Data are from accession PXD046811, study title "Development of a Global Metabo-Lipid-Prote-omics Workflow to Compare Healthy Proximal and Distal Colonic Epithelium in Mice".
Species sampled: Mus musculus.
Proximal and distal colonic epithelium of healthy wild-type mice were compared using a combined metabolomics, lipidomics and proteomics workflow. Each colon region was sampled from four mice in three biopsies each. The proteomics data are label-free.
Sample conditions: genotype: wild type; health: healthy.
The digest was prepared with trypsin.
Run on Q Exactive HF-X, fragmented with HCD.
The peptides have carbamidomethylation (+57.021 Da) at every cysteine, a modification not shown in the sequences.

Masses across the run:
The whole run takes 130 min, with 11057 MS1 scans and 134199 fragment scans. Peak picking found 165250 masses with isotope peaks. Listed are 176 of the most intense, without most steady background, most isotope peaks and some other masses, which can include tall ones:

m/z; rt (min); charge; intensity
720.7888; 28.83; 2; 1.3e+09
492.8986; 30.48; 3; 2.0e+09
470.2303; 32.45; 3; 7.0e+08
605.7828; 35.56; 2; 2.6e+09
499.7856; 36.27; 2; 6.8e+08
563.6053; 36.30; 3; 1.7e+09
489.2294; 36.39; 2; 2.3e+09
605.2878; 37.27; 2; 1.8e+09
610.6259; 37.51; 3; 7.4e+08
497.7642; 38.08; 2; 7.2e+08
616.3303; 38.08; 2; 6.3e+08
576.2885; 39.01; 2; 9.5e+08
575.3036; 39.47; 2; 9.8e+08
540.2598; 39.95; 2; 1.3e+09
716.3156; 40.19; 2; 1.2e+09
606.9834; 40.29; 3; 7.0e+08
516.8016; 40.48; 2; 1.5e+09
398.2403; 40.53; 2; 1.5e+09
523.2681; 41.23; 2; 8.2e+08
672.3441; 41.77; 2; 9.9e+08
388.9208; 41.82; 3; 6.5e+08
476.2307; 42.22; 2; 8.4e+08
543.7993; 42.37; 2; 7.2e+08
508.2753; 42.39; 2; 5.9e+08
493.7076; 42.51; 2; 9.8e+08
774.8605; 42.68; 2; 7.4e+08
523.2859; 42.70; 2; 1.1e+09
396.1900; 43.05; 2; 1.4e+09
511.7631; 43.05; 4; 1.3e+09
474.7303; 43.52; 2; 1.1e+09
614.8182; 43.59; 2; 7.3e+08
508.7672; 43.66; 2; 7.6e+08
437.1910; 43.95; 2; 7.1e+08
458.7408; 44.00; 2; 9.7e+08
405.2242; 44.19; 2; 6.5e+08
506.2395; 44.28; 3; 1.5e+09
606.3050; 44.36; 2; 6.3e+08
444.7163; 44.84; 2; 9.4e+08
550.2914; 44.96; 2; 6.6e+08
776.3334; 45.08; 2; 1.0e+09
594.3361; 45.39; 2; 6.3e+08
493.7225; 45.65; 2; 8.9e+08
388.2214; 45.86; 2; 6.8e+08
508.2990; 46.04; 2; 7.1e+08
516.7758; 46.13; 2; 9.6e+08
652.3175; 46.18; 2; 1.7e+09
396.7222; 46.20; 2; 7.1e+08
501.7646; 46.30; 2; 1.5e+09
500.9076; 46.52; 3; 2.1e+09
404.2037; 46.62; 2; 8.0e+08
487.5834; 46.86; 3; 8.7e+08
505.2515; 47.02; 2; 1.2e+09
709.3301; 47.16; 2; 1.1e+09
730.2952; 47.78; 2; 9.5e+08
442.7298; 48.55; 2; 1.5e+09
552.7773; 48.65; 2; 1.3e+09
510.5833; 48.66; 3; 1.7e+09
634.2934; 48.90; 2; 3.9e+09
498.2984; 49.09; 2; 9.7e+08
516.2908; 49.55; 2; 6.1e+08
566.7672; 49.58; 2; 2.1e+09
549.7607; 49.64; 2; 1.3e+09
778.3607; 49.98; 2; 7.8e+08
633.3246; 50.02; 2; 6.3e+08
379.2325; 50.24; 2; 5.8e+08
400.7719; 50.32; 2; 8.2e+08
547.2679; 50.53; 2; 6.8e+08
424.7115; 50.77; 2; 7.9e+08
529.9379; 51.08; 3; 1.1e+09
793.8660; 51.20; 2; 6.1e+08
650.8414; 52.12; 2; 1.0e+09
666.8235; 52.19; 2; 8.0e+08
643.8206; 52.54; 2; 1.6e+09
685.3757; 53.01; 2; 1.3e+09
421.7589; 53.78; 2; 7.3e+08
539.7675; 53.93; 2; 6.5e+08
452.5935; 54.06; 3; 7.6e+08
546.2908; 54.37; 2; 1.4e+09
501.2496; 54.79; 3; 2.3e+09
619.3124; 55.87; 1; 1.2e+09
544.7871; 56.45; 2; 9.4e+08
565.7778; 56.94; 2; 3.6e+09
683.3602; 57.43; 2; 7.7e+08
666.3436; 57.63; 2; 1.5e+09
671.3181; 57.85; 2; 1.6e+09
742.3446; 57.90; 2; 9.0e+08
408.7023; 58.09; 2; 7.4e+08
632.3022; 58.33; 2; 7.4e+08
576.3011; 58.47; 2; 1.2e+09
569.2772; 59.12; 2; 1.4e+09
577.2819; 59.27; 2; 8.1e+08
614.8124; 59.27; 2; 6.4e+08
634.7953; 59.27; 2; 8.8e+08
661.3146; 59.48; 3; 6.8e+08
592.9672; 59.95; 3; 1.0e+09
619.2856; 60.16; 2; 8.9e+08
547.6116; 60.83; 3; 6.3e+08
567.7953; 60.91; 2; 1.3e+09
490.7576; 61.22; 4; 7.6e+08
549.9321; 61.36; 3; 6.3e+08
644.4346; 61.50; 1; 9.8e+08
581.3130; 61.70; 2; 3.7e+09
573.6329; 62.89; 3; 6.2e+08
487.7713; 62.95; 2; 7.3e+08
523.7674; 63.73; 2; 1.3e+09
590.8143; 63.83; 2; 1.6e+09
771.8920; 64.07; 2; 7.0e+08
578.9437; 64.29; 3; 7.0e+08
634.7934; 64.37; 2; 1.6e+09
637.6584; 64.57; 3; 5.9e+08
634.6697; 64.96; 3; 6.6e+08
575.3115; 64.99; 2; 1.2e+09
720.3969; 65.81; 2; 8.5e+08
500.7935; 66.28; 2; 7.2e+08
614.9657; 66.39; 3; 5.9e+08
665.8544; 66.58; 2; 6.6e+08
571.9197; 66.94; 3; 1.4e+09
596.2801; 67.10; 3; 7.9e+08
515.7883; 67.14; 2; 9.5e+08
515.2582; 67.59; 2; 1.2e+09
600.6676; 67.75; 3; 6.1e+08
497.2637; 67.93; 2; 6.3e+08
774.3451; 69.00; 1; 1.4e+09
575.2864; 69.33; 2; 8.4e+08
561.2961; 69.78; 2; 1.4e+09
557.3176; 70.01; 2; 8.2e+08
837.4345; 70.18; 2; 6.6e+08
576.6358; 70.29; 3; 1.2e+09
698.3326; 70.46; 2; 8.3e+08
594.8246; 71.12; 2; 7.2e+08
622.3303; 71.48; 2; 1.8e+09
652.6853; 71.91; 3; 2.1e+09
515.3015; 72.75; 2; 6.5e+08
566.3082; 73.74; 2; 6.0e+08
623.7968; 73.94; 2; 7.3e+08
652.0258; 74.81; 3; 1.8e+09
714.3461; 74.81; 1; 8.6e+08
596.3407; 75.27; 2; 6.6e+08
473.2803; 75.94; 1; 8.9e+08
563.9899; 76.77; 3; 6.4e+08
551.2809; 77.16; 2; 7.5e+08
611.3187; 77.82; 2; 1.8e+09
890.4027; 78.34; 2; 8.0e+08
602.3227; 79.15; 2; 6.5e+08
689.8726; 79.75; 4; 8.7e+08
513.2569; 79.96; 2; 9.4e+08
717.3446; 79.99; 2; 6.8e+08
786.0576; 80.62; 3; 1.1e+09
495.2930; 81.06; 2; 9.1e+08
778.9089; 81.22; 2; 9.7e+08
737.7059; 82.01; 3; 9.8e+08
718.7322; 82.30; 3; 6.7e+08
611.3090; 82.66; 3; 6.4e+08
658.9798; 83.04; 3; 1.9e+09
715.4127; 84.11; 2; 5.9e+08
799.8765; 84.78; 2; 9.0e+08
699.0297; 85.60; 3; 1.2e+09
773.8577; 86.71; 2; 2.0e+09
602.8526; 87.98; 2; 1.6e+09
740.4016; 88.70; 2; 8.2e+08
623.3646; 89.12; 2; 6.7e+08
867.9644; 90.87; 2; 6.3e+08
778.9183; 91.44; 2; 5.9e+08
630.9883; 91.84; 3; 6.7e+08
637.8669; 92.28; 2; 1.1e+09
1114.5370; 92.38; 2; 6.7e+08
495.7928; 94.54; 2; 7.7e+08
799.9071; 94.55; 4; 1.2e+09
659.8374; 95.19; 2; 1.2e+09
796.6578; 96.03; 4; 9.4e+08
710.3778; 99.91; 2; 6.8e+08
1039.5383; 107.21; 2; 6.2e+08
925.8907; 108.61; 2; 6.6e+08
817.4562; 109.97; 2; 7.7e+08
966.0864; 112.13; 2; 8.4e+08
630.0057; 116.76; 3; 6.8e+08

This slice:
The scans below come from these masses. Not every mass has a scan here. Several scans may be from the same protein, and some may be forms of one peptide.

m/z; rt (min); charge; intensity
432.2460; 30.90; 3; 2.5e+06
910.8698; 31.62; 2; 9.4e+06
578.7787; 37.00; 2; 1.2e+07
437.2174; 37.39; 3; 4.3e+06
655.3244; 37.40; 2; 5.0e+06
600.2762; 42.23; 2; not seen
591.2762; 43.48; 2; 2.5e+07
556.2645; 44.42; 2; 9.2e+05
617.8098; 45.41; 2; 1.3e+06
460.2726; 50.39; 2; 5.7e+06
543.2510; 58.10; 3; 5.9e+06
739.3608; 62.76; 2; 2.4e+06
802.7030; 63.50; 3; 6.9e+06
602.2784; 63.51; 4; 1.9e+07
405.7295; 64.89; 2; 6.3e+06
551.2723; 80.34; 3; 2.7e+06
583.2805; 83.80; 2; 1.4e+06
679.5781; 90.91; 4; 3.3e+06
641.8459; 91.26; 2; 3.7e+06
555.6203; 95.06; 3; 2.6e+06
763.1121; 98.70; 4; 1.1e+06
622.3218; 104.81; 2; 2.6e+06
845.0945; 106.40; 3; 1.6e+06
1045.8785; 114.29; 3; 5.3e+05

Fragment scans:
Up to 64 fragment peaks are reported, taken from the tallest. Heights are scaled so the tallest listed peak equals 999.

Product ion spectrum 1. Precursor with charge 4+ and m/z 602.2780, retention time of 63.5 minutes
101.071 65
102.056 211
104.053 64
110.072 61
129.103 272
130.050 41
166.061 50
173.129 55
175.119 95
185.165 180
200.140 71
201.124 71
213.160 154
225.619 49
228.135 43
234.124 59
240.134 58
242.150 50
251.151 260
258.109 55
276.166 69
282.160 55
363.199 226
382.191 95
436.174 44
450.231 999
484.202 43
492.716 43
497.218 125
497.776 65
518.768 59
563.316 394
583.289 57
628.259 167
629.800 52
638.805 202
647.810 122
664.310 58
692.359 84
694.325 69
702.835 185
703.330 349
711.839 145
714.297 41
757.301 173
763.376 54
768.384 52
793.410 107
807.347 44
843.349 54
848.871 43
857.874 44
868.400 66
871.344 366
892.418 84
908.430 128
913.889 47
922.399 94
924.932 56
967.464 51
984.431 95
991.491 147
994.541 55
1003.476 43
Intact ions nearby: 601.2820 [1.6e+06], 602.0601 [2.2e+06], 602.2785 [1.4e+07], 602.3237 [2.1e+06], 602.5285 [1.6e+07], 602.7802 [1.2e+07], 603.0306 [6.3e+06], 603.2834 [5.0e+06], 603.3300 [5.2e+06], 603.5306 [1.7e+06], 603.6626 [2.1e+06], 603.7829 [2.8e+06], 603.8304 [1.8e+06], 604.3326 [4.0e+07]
Sequence: LHMDMENLQEEKDTEISSTR, 0.99
Protein: Sarcolemmal membrane-associated protein (Slmap, Q3URD3)
Peak identities: 450.231 is y4 | 563.316 is y5 | 871.344 is b7 | 703.330 is y12-NH3^2+ | 251.151 is b2 | 363.199 is y3 | 102.056 is immonium E | 638.805 is y11-H2O^2+ | 702.835 is y12-H2O^2+ | 757.301 is b6 | 628.259 is b5 | 711.839 is y12^2+ | 908.430 is y8 | 497.218 is b4 | 647.810 is y11^2+ | 793.410 is y7 | 984.431 is b8 | 175.119 is y1 | 382.191 is b3 | 922.399 is b15^2+ | 692.359 is y6 | 200.140 is int(NL-CO) | 201.124 is int(IS) | 276.166 is y2 | 101.071 is immonium Q | 104.053 is immonium M | 110.072 is immonium H | 518.768 is y9^2+ | 583.289 is y10^2+ | 173.129 is int(IS-CO) | 258.109 is int(QE) | 282.160 is y5^2+ | 843.349 is a7 | 768.384 is y13^2+ | 242.150 is int(LQ) | 225.619 is y4^2+ | 913.889 is b15-NH3^2+ | 436.174 is b7^2+ | 857.874 is b14^2+ | 807.347 is b13^2+ | 484.202 is b8-NH3^2+ | 848.871 is b14-H2O^2+ | 228.135 is int(NL) | 492.716 is b8^2+

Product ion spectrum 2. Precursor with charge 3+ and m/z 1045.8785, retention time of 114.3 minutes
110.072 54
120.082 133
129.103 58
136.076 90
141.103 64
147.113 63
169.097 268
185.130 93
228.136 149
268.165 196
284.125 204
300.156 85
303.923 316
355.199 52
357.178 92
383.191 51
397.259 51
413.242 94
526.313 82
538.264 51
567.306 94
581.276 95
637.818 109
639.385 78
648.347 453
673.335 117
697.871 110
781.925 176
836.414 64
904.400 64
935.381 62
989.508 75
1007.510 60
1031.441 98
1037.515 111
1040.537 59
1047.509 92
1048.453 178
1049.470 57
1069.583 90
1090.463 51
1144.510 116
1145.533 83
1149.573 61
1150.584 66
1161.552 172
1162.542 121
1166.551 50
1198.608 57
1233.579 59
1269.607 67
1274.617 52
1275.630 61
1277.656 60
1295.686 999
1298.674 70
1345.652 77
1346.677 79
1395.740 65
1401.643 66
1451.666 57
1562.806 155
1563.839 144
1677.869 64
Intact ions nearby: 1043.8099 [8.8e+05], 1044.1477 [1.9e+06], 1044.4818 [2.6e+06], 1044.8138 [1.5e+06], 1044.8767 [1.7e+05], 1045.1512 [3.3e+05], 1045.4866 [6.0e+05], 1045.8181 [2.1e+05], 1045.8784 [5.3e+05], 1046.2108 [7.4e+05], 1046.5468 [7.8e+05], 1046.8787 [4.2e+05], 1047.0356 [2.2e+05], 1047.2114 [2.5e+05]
Sequence: LNENGYEDIIIAIDPAVPEDTTIIEHIK, 0.99
Protein: Calcium-activated chloride channel regulator 4A (Clca4a, Q6Q473)
Peak identities: 1295.686 is y11 | 648.347 is y11^2+ | 169.097 is int(PA) | 284.125 is int(DPA) | 268.165 is int(PAV) | 1048.453 is b9 | 781.925 is y14^2+ | 1161.552 is b10 | 228.136 is b2 | 1144.510 is b10-NH3 | 697.871 is y12^2+ | 1031.441 is b9-NH3 | 413.242 is int(IAID) | 185.130 is int(IA) | 357.178 is b3 | 136.076 is immonium Y | 1069.583 is y9 | 300.156 is int(AID) | 639.385 is y5 | 1345.652 is b12 | 1677.869 is y15 | 141.103 is int(PA-CO) | 147.113 is y1 | 935.381 is b8 | 1275.630 is b11 isotope | 1277.656 is y11-H2O | 129.103 is y1-H2O | 1198.608 is y10 | 110.072 is immonium H | 1274.617 is b11 | 397.259 is y3 | 383.191 is int(DPAV)

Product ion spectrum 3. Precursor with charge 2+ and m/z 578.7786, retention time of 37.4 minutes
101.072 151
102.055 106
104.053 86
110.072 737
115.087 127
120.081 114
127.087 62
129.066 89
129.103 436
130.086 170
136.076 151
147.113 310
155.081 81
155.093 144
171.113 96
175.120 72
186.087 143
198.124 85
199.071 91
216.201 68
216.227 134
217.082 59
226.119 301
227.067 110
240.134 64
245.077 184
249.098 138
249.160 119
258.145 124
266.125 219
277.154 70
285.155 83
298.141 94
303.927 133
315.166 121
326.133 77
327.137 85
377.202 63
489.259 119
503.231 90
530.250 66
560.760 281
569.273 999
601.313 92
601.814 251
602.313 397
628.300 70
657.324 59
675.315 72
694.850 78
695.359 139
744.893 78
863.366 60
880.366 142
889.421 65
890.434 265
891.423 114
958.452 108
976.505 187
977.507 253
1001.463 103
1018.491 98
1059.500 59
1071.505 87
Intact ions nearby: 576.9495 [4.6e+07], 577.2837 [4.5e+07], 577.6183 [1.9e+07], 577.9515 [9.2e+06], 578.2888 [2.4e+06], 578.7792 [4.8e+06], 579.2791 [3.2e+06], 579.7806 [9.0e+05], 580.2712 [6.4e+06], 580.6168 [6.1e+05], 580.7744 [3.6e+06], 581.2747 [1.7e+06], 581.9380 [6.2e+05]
Sequence: PTTDHIDTEK, 0.70
Protein: TIP41-like protein (Tiprl, Q8BH58), if the peptide is right
Peak identities: 110.072 is immonium H | 129.103 is y1-H2O | 147.113 is y1 | 130.086 is y1-NH3 | 258.145 is y2-H2O | 958.452 is y8 | 102.055 is immonium E | 171.113 is a2 | 530.250 is y9^2+ | 377.202 is y3 | 1059.500 is y9

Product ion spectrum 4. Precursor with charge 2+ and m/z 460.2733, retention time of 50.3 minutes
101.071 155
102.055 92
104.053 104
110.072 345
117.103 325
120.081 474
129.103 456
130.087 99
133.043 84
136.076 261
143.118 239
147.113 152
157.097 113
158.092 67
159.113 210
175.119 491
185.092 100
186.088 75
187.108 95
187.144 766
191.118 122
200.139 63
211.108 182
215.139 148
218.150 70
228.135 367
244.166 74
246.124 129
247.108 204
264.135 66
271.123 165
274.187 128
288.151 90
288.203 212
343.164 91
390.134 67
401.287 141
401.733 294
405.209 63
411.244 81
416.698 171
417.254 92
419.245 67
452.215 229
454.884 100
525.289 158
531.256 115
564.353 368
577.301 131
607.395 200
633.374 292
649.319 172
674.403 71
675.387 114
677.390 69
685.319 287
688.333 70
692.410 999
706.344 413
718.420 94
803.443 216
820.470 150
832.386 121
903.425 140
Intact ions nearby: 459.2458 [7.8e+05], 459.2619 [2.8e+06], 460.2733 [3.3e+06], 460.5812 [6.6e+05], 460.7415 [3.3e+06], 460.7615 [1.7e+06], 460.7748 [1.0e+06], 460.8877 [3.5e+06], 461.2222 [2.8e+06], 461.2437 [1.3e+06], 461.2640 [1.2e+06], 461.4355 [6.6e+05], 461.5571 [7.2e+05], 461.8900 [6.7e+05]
Sequence: VQQYIIR, 0.99
Protein: Calcium-activated chloride channel regulator 4A (Clca4a, Q6Q473)
Peak identities: 692.410 is y5 | 175.119 is y1 | 564.353 is y4 | 228.135 is b2 | 136.076 is immonium Y | 803.443 is y6-NH3 | 288.203 is y2 | 211.108 is b2-NH3 | 101.071 is immonium Q | 820.470 is y6 | 401.287 is y3 | 675.387 is y5-NH3 | 158.092 is y1-NH3 | 200.139 is a2
Probably mixed in: QYSVAFCNHVR, 3+, precursor 460.89. Ions: 274.187 is y2 | 411.244 is y3 | 525.289 is y4 | 685.319 is y5 | 832.386 is y6 | 903.425 is y7

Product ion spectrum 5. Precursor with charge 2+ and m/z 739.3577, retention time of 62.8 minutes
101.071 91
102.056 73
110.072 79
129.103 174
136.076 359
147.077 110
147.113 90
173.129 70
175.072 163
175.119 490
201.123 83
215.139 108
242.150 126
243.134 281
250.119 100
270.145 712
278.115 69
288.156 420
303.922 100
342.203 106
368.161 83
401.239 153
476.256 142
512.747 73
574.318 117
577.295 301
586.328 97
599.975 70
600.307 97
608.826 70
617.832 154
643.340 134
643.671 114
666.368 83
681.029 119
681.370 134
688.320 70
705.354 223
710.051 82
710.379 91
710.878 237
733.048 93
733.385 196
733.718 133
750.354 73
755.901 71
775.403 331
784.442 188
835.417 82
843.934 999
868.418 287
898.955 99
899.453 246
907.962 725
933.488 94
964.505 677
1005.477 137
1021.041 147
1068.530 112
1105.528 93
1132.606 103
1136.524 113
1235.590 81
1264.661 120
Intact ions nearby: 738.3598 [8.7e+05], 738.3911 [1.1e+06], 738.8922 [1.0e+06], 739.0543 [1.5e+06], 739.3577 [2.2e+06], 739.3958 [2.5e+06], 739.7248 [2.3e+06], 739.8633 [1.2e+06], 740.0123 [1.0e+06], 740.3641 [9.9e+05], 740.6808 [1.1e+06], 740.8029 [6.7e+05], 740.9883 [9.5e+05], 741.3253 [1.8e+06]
Sequence: LEVMGNQLQACSK, 0.90
Protein: Sarcolemmal membrane-associated protein (Slmap, Q3URD3)
Peak identities: 868.418 is b8-NH3 | 243.134 is b2 | 129.103 is y1-H2O | 1005.477 is y9 | 1136.524 is y10 | 215.139 is a2 | 342.203 is b3 | 101.071 is immonium Q | 147.113 is y1 | 1235.590 is y11 | 102.056 is immonium E
Probably mixed in: SSILQHERPVSIYQSSIDR, 3+, precursor 739.05. Ions: 175.072 is b2 | 175.119 is y1 | 288.156 is b3 | 401.239 is b4 | 577.295 is y5 | 705.354 is y6 | 1068.530 is y9 | 1264.661 is y11

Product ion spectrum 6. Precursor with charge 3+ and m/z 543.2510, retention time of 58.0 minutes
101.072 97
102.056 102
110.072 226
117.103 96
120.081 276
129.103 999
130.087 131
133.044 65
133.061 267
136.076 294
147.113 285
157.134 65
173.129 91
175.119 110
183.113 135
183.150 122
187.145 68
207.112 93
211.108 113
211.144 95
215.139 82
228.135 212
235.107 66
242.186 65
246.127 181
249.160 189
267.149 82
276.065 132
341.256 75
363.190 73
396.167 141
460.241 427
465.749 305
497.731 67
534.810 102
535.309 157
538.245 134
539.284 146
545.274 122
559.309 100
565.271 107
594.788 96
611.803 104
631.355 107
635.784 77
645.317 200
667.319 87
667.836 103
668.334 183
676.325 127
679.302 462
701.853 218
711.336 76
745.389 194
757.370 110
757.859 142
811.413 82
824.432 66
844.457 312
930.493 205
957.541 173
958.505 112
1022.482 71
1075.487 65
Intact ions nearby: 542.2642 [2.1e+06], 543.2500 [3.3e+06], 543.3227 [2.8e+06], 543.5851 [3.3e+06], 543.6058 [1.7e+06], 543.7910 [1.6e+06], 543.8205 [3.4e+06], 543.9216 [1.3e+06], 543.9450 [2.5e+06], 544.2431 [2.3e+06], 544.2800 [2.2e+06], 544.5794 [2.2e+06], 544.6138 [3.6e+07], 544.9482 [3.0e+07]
Sequence: DCQFFPDKVQSEK, 0.99
Protein: Calcium-activated chloride channel regulator 4A (Clca4a, Q6Q473)
Peak identities: 129.103 is y1-H2O | 465.749 is y8^2+ | 147.113 is y1 | 120.081 is immonium F | 930.493 is y8 | 668.334 is y11-NH3^2+ | 246.127 is y4^2+ | 539.284 is y9^2+ | 276.065 is b2 | 130.087 is y1-NH3 | 667.836 is y11-H2O^2+ | 102.056 is immonium E | 101.072 is immonium Q | 363.190 is y3 | 133.044 is immonium C(cam)
Probably mixed in: KLVWVPSEK, 2+, precursor 543.32. Ions: 242.186 is b2 | 341.256 is b3 | 460.241 is y4 | 559.309 is y5 | 745.389 is y6 | 844.457 is y7 | 957.541 is y8

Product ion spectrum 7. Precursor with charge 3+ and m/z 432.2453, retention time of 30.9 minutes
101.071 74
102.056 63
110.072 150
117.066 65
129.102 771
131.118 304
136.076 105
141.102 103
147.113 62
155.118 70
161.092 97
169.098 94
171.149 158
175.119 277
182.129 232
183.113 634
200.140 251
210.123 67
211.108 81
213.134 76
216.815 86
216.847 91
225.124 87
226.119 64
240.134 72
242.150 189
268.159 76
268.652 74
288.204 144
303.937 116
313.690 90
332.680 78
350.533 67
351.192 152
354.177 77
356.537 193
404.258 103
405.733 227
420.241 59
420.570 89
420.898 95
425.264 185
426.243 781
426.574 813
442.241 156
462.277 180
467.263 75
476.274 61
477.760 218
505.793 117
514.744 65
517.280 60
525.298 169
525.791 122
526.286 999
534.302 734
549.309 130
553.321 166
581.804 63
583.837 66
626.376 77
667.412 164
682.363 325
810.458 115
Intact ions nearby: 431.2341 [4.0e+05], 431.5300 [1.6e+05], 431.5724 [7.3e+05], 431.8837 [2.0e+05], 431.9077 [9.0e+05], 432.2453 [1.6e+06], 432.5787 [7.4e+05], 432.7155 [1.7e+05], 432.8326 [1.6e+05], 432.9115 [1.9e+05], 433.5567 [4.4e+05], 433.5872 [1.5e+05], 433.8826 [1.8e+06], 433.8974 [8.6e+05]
Sequence: QVGSLKEQHLR, 0.99
Protein: Sarcolemmal membrane-associated protein (Slmap, Q3URD3)
Peak identities: 426.574 is precursor-NH3^3+ | 426.243 is precursor-H2O^3+ | 534.302 is y9^2+ | 682.363 is y5 | 175.119 is y1 | 200.140 is a2 | 405.733 is y6^2+ | 356.537 is y9^3+ | 425.264 is y3 | 462.277 is y7^2+ | 525.298 is y9-H2O^2+ | 553.321 is y4 | 110.072 is immonium H | 288.204 is y2 | 525.791 is y9-NH3^2+ | 505.793 is y8^2+ | 810.458 is y6 | 211.108 is b2-NH3 | 332.680 is y5-H2O^2+ | 354.177 is b4-H2O | 213.134 is y3^2+ | 467.263 is b5-H2O | 101.071 is a1 | 268.652 is y4-NH3^2+ | 210.123 is b2-H2O | 583.837 is y10^2+ | 102.056 is immonium E

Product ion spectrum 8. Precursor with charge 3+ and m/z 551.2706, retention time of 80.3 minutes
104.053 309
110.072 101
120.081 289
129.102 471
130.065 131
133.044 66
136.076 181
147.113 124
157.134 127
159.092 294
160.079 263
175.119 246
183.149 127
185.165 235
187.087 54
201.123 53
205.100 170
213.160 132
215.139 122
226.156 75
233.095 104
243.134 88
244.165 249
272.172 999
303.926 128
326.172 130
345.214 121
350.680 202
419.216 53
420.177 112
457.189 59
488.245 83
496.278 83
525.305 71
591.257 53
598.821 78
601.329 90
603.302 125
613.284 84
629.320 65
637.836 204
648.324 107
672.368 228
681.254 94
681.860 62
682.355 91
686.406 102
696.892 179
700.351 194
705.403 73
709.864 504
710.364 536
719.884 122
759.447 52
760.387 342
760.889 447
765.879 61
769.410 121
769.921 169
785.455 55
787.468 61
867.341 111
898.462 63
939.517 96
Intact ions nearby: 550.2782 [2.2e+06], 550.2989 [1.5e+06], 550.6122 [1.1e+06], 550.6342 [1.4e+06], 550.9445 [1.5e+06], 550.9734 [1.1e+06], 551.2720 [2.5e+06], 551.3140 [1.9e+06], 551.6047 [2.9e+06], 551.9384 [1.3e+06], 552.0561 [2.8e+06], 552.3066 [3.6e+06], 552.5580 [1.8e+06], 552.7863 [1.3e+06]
Sequence: KYDNCWLALTDPR, 0.99
Protein: Phosphoenolpyruvate carboxykinase, cytosolic [GTP] (Pck1, Q9Z2V4)
Peak identities: 272.172 is y2 | 159.092 is immonium W | 175.119 is y1 | 672.368 is y6 | 136.076 is immonium Y | 867.341 is b6 | 601.329 is y5 | 488.245 is y4 | 133.044 is immonium C(cam) | 785.455 is y7
Probably mixed in: KPADITDVVKPIDLPTEEPK, 4+, precursor 552.06. Ions: 147.113 is y1 | 226.156 is b2 | 244.165 is y2 | 525.305 is b5 | 603.302 is y5 | 700.351 is y6 | 939.517 is b9

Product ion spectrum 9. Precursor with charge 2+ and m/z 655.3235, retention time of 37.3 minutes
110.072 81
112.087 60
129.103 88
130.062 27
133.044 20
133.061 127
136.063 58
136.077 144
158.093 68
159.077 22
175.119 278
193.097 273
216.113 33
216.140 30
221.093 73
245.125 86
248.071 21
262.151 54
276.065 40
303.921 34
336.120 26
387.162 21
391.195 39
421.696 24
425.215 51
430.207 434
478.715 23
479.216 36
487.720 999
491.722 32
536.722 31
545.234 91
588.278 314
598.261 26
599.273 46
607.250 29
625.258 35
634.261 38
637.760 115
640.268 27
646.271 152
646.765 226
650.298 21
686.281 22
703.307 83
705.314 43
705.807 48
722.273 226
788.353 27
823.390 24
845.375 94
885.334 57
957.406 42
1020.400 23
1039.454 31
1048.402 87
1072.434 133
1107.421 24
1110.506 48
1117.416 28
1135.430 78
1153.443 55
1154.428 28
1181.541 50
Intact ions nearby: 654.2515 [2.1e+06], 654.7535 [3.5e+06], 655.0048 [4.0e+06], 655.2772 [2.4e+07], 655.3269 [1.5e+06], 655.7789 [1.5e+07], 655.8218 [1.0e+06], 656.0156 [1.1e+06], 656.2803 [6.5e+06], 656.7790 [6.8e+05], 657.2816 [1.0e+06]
Sequence: KAASEYENEIR, 0.90
Protein: Sarcolemmal membrane-associated protein (Slmap, Q3URD3)
Peak identities: 175.119 is y1 | 136.077 is immonium Y | 158.093 is y1-NH3 | 112.087 is immonium R-NH3 | 1181.541 is y10 | 1110.506 is y9 | 1039.454 is y8 | 823.390 is y6
Probably mixed in: GYDDRDYYSR, 2+, precursor 655.28. Ions: 221.093 is b2 | 262.151 is y2 | 336.120 is b3 | 425.215 is y3 | 588.278 is y4 | 607.250 is b5 | 703.307 is y5 | 722.273 is b6 | 885.334 is b7 | 1048.402 is b8 | 1135.430 is b9

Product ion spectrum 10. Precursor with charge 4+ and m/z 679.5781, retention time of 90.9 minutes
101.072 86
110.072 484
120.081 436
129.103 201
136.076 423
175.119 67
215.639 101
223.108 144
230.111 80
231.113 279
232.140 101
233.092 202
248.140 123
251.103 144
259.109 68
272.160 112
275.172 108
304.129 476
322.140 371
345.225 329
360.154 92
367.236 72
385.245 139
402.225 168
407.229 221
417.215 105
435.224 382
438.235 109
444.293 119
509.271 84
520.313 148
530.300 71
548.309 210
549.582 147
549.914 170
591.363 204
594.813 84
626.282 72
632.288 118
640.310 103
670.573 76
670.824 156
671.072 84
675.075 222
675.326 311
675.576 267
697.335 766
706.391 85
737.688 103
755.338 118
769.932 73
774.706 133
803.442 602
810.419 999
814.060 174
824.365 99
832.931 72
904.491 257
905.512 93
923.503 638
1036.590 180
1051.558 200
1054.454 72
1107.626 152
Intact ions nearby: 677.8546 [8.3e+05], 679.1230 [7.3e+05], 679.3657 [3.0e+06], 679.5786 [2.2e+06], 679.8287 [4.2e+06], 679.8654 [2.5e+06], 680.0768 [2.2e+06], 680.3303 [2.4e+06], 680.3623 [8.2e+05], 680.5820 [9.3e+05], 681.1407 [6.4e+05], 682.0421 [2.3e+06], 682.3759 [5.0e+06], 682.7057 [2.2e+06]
Sequence: QFTQCEEKAEYIHFTPDFVLGR, 0.99
Protein: Calcium-activated chloride channel regulator 4A (Clca4a, Q6Q473)
Peak identities: 803.442 is y7 | 110.072 is immonium H | 120.081 is immonium F | 136.076 is immonium Y | 345.225 is y3 | 675.326 is precursor-NH3^4+ | 675.576 is precursor-NH3^4+ isotope | 904.491 is y8 | 675.075 is precursor-H2O^4+ | 591.363 is y5 | 1051.558 is y9 | 814.060 is y20^3+ | 402.225 is y7^2+ | 248.140 is a2 | 444.293 is y4 | 755.338 is b12-H2O^2+ | 737.688 is y18^3+ | 232.140 is y2 | 824.365 is b13-NH3^2+ | 360.154 is b3-NH3 | 101.072 is a1 | 706.391 is y6 | 594.813 is y10^2+ | 832.931 is y14^2+ | 1054.454 is b17-NH3^2+ | 259.109 is b2-NH3 | 175.119 is y1
Probably mixed in: YSALIIGMAYGAK, 2+, precursor 679.36. Ions: 251.103 is b2 | 275.172 is y3 | 322.140 is b3 | 435.224 is b4 | 438.235 is y4 | 509.271 is y5 | 548.309 is b5 | 640.310 is y6 | 697.335 is y7 | 810.419 is y8 | 923.503 is y9 | 1036.590 is y10 | 1107.626 is y11

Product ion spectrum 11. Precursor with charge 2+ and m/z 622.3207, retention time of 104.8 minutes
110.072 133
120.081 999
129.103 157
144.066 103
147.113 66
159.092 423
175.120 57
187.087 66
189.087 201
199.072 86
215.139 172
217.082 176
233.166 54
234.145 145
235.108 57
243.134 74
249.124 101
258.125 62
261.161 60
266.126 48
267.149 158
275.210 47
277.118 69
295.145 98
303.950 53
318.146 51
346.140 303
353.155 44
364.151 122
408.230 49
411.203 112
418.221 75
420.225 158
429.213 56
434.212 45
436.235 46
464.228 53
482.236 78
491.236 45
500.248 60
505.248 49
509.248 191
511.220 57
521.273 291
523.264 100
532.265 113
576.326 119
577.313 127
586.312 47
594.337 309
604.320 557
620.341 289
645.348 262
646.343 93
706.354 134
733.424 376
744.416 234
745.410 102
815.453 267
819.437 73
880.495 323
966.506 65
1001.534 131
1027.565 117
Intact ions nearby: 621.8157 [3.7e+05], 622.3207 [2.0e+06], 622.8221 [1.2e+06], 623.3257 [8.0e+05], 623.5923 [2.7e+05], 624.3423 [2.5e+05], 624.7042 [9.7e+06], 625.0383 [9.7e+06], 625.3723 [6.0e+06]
Sequence: DTFFLVTWSK, 0.99
Protein: Calcium-activated chloride channel regulator 4A (Clca4a, Q6Q473)
Peak identities: 120.081 is immonium F | 159.092 is immonium W | 733.424 is y6 | 880.495 is y7 | 346.140 is b3-H2O | 521.273 is y4 | 620.341 is y5 | 189.087 is a2 | 217.082 is b2 | 267.149 is int(FF-CO) | 420.225 is y3 | 129.103 is y1-H2O | 234.145 is y2 | 364.151 is b3 | 1027.565 is y8 | 249.124 is int(TF) | 295.145 is int(FF) | 199.072 is b2-H2O | 147.113 is y1 | 261.161 is int(FL) | 511.220 is b4 | 233.166 is int(FL-CO) | 408.230 is int(FFL)
Probably mixed in: ELWAVLNGWR, 2+, precursor 622.33. Ions: 175.120 is y1 | 243.134 is b2 | 418.221 is y3 | 429.213 is b3 | 500.248 is b4 | 532.265 is y4 | 645.348 is y5 | 744.416 is y6 | 815.453 is y7 | 1001.534 is y8

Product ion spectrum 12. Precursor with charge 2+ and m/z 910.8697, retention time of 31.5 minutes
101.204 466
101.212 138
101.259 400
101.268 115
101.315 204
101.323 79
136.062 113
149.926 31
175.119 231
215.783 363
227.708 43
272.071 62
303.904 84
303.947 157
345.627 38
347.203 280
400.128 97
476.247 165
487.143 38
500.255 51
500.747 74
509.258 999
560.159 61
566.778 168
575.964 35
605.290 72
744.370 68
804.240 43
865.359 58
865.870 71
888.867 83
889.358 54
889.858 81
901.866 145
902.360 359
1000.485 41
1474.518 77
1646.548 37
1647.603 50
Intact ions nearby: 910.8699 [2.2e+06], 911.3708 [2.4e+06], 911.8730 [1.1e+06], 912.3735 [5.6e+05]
Sequence: CQ[Ammonia-loss]QCEDQQREEATR, 0.55; or CQQ[Ammonia-loss]CEDQQREEATR, 0.20
Localization is not certain.
Protein: Sarcolemmal membrane-associated protein (Slmap, Q3URD3), if the peptide is right
Peak identities (best match): 509.258 is y8^2+ | 902.360 is precursor-NH3^2+ | 347.203 is y3 | 175.119 is y1 | 566.778 is y9^2+ | 476.247 is y4 | 901.866 is precursor-H2O^2+ | 400.128 is b3 | 1474.518 is b11 | 500.747 is y8-NH3^2+ | 605.290 is y5 | 744.370 is y6-NH3 | 272.071 is b2 | 560.159 is b4 | 500.255 is y8-H2O^2+ | 1000.485 is y8-NH3

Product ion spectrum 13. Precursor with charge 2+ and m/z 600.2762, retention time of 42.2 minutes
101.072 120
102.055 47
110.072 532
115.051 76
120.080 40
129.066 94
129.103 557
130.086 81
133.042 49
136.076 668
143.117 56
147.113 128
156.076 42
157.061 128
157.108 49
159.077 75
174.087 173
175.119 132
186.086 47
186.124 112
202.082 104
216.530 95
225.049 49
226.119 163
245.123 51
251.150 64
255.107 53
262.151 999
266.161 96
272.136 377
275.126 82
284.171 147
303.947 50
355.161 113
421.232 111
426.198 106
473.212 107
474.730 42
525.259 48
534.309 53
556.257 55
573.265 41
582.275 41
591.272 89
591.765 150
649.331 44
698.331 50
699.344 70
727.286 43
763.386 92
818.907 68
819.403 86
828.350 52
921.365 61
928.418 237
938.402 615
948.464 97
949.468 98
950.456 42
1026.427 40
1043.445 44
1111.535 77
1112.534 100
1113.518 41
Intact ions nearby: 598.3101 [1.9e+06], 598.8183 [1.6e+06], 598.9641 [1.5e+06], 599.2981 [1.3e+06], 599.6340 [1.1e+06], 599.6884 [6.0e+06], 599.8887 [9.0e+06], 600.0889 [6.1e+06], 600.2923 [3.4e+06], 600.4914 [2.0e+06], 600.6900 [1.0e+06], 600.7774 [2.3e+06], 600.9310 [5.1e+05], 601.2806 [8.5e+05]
Sequence: RDPYSFGDSR, 0.90
Protein: Nuclear receptor coactivator 5 (Ncoa5, Q91W39)
Peak identities: 262.151 is y2 | 136.076 is immonium Y | 938.402 is b8 | 272.136 is b2 | 928.418 is y8 | 591.765 is precursor-NH3^2+ | 175.119 is y1 | 591.272 is precursor-H2O^2+ | 255.107 is b2-NH3 | 245.123 is y2-NH3 | 157.108 is y1-H2O | 1043.445 is y9 | 120.080 is immonium F | 1026.427 is y9-NH3

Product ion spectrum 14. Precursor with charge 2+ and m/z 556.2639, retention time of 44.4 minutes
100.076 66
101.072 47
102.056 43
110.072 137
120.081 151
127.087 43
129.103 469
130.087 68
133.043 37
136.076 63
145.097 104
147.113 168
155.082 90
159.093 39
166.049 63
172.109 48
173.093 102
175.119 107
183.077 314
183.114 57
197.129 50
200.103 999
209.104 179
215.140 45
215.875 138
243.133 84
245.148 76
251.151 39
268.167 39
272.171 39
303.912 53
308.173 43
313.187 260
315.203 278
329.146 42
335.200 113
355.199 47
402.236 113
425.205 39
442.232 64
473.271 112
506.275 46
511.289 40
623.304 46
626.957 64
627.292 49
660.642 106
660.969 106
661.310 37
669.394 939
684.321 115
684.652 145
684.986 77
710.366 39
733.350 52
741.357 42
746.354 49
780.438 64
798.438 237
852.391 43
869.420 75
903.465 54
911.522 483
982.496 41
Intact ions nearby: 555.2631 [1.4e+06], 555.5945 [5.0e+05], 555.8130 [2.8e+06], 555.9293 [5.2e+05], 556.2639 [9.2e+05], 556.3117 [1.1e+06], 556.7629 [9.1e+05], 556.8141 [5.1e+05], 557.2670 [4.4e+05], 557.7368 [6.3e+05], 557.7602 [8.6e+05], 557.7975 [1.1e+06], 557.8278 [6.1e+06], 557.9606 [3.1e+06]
Sequence: QALDQAYM[Oxidation]R, 0.50
Protein: Janus kinase and microtubule interacting protein 2 (Jakmip2, D3YXK0), if the peptide is right
Peak identities: 200.103 is b2 | 183.077 is b2-NH3 | 313.187 is b3 | 684.321 is y5 | 175.119 is y1 | 136.076 is immonium Y | 172.109 is a2 | 101.072 is a1
Probably mixed in: AQLEPVASPAK, 2+, precursor 555.81. Ions: 147.113 is y1 | 315.203 is y3 | 402.236 is y4 | 442.232 is b4 | 473.271 is y5 | 669.394 is y7 | 798.438 is y8 | 911.522 is y9

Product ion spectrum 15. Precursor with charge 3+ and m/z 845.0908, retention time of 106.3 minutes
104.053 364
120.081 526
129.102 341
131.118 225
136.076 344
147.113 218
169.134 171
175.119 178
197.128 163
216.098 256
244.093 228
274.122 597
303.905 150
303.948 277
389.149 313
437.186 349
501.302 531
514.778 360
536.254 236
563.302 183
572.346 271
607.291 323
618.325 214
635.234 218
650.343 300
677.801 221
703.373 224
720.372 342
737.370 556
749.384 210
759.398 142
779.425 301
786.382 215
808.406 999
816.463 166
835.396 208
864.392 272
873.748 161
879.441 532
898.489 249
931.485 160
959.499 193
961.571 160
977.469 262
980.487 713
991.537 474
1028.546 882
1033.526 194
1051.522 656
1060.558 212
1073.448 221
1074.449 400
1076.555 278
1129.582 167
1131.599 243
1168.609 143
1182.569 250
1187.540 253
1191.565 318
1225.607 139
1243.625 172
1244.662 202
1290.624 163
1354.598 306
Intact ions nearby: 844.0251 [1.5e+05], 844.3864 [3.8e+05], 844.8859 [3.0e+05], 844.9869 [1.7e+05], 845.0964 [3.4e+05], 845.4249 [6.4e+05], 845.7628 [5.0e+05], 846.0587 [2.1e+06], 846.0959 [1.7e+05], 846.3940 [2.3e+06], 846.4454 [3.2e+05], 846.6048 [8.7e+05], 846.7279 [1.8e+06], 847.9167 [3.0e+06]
Sequence: KNFEVMDLVDVNTPDLMAPVSAK, 0.90
Protein: Thioredoxin-interacting protein (Txnip, Q8BG60)
Peak identities: 1028.546 is y10 | 501.302 is y5 | 120.081 is immonium F | 104.053 is immonium M | 514.778 is y10^2+ | 720.372 is y14-H2O^2+ | 129.102 is y1-H2O | 1191.565 is b10 | 1076.555 is b9 | 864.392 is b7 | 572.346 is y6 | 977.469 is b8 | 703.373 is y7 | 147.113 is y1 | 618.325 is b5 | 1243.625 is y12 | 1129.582 is y11 | 816.463 is y8 | 1290.624 is b11 | 931.485 is y9 | 1225.607 is y12-H2O

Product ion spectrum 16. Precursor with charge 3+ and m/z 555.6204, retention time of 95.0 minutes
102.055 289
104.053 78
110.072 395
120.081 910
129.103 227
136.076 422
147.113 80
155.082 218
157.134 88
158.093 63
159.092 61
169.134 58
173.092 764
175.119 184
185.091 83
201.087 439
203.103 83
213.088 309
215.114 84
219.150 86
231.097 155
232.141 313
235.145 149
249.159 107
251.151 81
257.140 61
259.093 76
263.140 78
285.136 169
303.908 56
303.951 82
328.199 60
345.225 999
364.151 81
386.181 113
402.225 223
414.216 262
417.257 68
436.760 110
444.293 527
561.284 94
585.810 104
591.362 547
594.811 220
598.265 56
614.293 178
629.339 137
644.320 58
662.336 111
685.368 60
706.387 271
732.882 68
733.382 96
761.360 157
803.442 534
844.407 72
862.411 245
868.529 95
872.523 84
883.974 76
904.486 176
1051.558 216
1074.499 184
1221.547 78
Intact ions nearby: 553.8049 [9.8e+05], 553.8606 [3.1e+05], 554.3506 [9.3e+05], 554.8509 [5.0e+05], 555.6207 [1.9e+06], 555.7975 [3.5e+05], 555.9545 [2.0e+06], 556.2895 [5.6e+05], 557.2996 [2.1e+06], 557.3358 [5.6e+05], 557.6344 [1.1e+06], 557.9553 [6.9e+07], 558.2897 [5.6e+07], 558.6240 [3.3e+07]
Against scan 10, this peptide measures about 1050.44 Da lighter. Recurring here: that scan's y4, y5, y6, y7, y7^2+, y8, y9 and y10^2+.
Sequence: AEYIHFTPDFVLGR, 0.99
Protein: Calcium-activated chloride channel regulator 4A (Clca4a, Q6Q473)
Peak identities: 345.225 is y3 | 120.081 is immonium F | 173.092 is a2 | 591.362 is y5 | 803.442 is y7 | 444.293 is y4 | 201.087 is b2 | 136.076 is immonium Y | 110.072 is immonium H | 232.141 is y2 | 213.088 is int(PD) | 102.055 is immonium E | 706.387 is y6 | 414.216 is int(YIH) | 862.411 is b7 | 402.225 is y7^2+ | 594.811 is y10^2+ | 1051.558 is y9 | 175.119 is y1 | 1074.499 is b9 | 614.293 is b5 | 904.486 is y8 | 285.136 is int(HF) | 761.360 is b6 | 386.181 is int(HFT) | 585.810 is y10-H2O^2+ | 733.382 is y12^2+ isotope | 561.284 is int(YIHF) | 215.114 is y2-NH3 | 185.091 is int(PD-CO) | 251.151 is int(IH) | 364.151 is b3 | 1221.547 is b10 | 844.407 is b7-H2O | 732.882 is y12^2+ | 158.093 is y1-NH3 | 257.140 is int(HF-CO) | 328.199 is y3-NH3

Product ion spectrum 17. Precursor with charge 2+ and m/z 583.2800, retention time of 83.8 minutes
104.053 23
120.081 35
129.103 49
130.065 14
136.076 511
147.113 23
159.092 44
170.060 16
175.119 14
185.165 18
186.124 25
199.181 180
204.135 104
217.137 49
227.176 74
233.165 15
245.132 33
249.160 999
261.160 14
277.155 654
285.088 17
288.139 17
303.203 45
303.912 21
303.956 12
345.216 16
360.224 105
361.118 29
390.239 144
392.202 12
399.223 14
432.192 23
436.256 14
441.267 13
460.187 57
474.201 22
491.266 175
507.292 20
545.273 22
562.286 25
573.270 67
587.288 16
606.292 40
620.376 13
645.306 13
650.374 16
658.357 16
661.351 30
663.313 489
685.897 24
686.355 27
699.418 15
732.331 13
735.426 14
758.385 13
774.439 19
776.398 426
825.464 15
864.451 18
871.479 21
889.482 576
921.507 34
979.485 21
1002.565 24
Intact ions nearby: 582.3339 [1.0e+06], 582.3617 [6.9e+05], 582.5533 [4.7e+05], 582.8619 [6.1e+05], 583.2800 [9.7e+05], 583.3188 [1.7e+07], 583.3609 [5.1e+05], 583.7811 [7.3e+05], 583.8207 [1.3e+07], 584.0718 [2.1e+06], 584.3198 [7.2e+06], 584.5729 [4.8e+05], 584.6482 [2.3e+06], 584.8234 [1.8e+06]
Sequence: WDDELAAFAK, 0.90
Protein: Peptidase inhibitor 16 (Pi16, Q9ET66)
Peak identities: 129.103 is y1-H2O | 159.092 is immonium W | 120.081 is immonium F | 147.113 is y1 | 979.485 is y9 | 507.292 is y5 | 864.451 is y8 | 436.256 is y4 | 620.376 is y6
Probably mixed in: YIIIGDMGVGK, 2+, precursor 583.32. Ions: 204.135 is y2 | 277.155 is b2 | 303.203 is y3 | 360.224 is y4 | 390.239 is b3 | 491.266 is y5 | 606.292 is y6 | 663.313 is y7 | 776.398 is y8 | 889.482 is y9 | 1002.565 is y10

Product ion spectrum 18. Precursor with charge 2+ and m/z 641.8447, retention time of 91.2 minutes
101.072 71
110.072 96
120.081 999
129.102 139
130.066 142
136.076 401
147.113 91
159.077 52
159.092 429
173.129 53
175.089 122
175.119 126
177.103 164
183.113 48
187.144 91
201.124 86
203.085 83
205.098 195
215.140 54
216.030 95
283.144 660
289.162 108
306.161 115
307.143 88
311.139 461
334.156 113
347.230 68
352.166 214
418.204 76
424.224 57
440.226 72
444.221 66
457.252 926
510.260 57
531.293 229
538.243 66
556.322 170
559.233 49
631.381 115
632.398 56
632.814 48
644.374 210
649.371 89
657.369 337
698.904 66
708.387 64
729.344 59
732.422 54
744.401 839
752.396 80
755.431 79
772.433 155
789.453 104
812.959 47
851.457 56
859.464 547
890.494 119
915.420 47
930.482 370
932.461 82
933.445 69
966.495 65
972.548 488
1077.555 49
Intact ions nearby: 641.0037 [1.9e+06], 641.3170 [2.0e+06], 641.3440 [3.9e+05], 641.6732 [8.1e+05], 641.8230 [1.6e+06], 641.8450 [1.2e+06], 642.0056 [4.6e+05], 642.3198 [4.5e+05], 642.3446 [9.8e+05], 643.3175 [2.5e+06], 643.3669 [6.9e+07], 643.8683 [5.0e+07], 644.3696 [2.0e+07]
Sequence: YFLSQIIENR, 0.99
Protein: Calcium-activated chloride channel regulator 4A (Clca4a, Q6Q473)
Peak identities: 120.081 is immonium F | 283.144 is a2 | 859.464 is y7 | 972.548 is y8 | 311.139 is b2 | 136.076 is immonium Y | 531.293 is y4 | 644.374 is y5 | 772.433 is y6 | 175.119 is y1 | 289.162 is y2 | 201.124 is int(LS) | 752.396 is b6 | 418.204 is y3 | 101.072 is immonium Q | 424.224 is b3 | 173.129 is int(LS-CO) | 183.113 is int(LS-H2O)

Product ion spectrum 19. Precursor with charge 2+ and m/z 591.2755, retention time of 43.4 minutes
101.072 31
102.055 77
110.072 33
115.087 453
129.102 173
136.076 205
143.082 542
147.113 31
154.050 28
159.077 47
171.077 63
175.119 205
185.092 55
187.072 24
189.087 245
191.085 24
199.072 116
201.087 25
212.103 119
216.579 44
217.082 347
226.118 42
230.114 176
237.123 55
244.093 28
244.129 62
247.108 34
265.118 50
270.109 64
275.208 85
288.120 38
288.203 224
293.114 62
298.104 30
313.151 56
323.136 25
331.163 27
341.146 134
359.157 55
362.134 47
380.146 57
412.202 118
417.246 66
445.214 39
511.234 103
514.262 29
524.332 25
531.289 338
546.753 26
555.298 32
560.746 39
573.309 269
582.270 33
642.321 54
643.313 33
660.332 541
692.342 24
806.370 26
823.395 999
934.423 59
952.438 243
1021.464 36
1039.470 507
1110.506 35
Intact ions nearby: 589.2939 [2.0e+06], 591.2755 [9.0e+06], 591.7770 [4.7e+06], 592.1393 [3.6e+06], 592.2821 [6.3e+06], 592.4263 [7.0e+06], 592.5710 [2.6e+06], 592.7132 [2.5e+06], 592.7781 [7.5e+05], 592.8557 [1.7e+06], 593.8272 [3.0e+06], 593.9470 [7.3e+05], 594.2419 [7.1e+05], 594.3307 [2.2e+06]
Relative to scan 9, this peptide measures about 128.10 Da lighter. Shared peaks include scan 9's y1, y6, y8 and y9.
Sequence: AASEYENEIR, 0.99
Protein: Sarcolemmal membrane-associated protein (Slmap, Q3URD3)
Peak identities: 823.395 is y6 | 143.082 is b2 | 660.332 is y5 | 1039.470 is y8 | 115.087 is a2 | 217.082 is int(SE) | 531.289 is y4 | 189.087 is int(SE-CO) | 952.438 is y7 | 288.203 is y2 | 175.119 is y1 | 136.076 is immonium Y | 230.114 is b3 | 341.146 is b4-H2O | 212.103 is b3-H2O | 412.202 is y6^2+ | 199.072 is int(SE-H2O) | 511.234 is y8-H2O^2+ | 102.055 is immonium E | 417.246 is y3 | 270.109 is int(ASE-H2O) | 293.114 is int(EY) | 934.423 is y7-H2O | 380.146 is int(SEY) | 359.157 is b4 | 642.321 is y5-H2O | 265.118 is int(EY-CO) | 159.077 is int(AS) | 362.134 is int(SEY-H2O) | 288.120 is int(ASE) | 1021.464 is y8-H2O | 1110.506 is y9 | 582.270 is precursor-H2O^2+ | 514.262 is y4-NH3 | 244.093 is int(EN) | 331.163 is a4 | 546.753 is y9-H2O^2+ | 806.370 is y6-NH3

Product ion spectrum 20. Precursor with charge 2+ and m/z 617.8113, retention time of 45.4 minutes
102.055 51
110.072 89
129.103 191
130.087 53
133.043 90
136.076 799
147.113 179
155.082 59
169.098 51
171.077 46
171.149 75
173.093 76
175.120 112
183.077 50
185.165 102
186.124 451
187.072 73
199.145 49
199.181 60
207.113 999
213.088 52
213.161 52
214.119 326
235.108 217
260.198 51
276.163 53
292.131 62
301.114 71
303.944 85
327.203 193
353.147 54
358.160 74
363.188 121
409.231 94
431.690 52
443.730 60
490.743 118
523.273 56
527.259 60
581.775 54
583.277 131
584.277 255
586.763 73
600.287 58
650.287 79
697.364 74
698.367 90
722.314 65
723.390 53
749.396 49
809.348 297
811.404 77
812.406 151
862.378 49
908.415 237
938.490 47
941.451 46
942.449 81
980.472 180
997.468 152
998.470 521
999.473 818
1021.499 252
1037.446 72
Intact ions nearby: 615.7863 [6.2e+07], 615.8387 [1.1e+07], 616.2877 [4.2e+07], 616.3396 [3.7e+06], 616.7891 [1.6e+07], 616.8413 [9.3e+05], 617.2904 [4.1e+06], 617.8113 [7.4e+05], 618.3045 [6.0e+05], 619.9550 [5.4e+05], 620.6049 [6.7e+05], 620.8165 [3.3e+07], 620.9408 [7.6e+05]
Sequence: NVLVSSNDCVK, 0.99
Protein: Focal adhesion kinase 1 (Ptk2, P34152)
Peak identities: 186.124 is a2 | 214.119 is b2 | 809.348 is y7 | 1021.499 is y9 | 908.415 is y8 | 327.203 is b3 | 129.103 is y1-H2O | 147.113 is y1 | 133.043 is immonium C(cam) | 722.314 is y6 | 353.147 is y6-NH3^2+ | 130.087 is y1-NH3

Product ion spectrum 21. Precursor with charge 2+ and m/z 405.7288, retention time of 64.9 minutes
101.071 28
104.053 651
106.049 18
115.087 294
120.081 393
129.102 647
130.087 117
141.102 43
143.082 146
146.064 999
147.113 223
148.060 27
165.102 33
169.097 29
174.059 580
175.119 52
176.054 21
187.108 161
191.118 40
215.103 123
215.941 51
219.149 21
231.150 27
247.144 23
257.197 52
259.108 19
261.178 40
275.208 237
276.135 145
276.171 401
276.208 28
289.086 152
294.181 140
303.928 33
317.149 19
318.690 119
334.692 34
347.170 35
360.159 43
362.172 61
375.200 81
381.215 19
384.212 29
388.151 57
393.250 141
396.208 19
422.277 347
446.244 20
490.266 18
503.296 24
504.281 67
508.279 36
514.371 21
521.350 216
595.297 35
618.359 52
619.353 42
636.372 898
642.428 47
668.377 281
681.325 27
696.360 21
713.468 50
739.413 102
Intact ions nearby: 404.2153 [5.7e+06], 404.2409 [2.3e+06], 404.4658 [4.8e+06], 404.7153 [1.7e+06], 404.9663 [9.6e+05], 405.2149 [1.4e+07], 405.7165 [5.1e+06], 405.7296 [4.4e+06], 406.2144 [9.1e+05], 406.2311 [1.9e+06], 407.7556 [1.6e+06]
Sequence: AAFQVFK, 0.99
Protein: Calcium-activated chloride channel regulator 4A (Clca4a, Q6Q473)
Peak identities: 129.102 is y1-H2O | 276.171 is y2-H2O | 120.081 is immonium F | 115.087 is a2 | 668.377 is y5 | 147.113 is y1 | 143.082 is b2 | 393.250 is y3 | 294.181 is y2 | 130.087 is y1-NH3 | 739.413 is y6 | 375.200 is int(FQV) | 504.281 is y4-NH3 | 347.170 is int(AFQ) | 334.692 is y5^2+ | 101.071 is immonium Q | 503.296 is y4-H2O

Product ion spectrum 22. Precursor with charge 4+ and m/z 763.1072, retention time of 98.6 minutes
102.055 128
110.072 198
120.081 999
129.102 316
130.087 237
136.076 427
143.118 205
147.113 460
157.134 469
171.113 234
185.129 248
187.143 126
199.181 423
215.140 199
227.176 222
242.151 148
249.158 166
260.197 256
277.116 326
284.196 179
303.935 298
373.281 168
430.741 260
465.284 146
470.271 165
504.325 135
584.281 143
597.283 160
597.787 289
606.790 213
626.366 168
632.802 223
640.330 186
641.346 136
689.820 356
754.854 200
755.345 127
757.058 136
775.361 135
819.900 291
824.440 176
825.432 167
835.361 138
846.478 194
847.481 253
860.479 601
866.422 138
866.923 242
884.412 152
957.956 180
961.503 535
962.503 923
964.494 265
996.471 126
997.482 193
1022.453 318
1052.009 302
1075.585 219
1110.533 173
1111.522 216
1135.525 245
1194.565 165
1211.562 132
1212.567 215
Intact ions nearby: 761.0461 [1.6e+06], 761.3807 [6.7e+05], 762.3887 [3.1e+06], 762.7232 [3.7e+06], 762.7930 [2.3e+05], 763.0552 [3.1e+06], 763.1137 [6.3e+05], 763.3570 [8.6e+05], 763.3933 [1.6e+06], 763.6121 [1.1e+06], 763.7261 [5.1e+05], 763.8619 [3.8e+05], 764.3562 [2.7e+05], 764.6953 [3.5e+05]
Sequence: AVLACCSPYLFEIFNSDSDPHGVSHVK, 0.90
Protein: Influenza virus NS1A-binding protein homolog (Ivns1abp, Q920Q8)
Peak identities: 120.081 is immonium F | 860.479 is y8 | 147.113 is y1 | 136.076 is immonium Y | 689.820 is y13^2+ | 1022.453 is b9 | 129.102 is y1-H2O | 819.900 is y15^2+ | 430.741 is y8^2+ | 1135.525 is b10 | 130.087 is y1-NH3 | 171.113 is b2 | 632.802 is y12^2+ | 143.118 is a2 | 754.854 is y14-NH3^2+ | 110.072 is immonium H | 957.956 is y17^2+ | 284.196 is b3 | 626.366 is y6 | 470.271 is y4 | 884.412 is y16^2+ | 102.055 is immonium E

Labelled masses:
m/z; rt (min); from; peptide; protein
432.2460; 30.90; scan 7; QVGSLKEQHLR; Slmap
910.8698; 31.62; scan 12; CQ[Ammonia-loss]QCEDQQREEATR (uncertain); Slmap, if the peptide is right
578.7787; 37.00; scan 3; PTTDHIDTEK (uncertain); Tiprl, if the peptide is right
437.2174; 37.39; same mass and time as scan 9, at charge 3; KAASEYENEIR; Slmap
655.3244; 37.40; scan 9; KAASEYENEIR; Slmap
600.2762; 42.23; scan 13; RDPYSFGDSR; Ncoa5
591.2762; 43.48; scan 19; AASEYENEIR; Slmap
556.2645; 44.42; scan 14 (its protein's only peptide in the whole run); QALDQAYM[Oxidation]R (uncertain); Jakmip2, if the peptide is right (rests on one peptide)
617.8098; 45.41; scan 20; NVLVSSNDCVK; Ptk2
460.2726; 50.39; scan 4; VQQYIIR; Clca4a
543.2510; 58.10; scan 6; DCQFFPDKVQSEK; Clca4a
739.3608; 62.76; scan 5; LEVMGNQLQACSK; Slmap
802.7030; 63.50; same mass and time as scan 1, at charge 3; LHMDMENLQEEKDTEISSTR; Slmap
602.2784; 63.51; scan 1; LHMDMENLQEEKDTEISSTR; Slmap
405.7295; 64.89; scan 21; AAFQVFK; Clca4a
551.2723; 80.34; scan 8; KYDNCWLALTDPR; Pck1
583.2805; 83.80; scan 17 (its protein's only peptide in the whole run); WDDELAAFAK; Pi16 (rests on one peptide)
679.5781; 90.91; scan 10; QFTQCEEKAEYIHFTPDFVLGR; Clca4a
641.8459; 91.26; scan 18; YFLSQIIENR; Clca4a
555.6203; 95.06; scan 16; AEYIHFTPDFVLGR; Clca4a
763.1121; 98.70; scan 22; AVLACCSPYLFEIFNSDSDPHGVSHVK; Ivns1abp
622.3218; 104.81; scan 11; DTFFLVTWSK; Clca4a
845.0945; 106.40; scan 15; KNFEVMDLVDVNTPDLMAPVSAK; Txnip
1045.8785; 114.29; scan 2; LNENGYEDIIIAIDPAVPEDTTIIEHIK; Clca4a

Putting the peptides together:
- Scans 1, 5, 7, 9 and 19: 5 peptides of Sarcolemmal membrane-associated protein (Slmap, Q3URD3). These scans cover residues 217-229, 572-591, 638-648 and 738-748 of its 845 residues. Scan 12 may belong here too.
- Scans 2, 4, 6, 10, 11, 16, 18 and 21: 8 peptides of Calcium-activated chloride channel regulator 4A (Clca4a, Q6Q473). These scans cover residues 27-54, 121-142, 223-235, 333-342, 392-398, 517-526 and 787-793 of its 924 residues.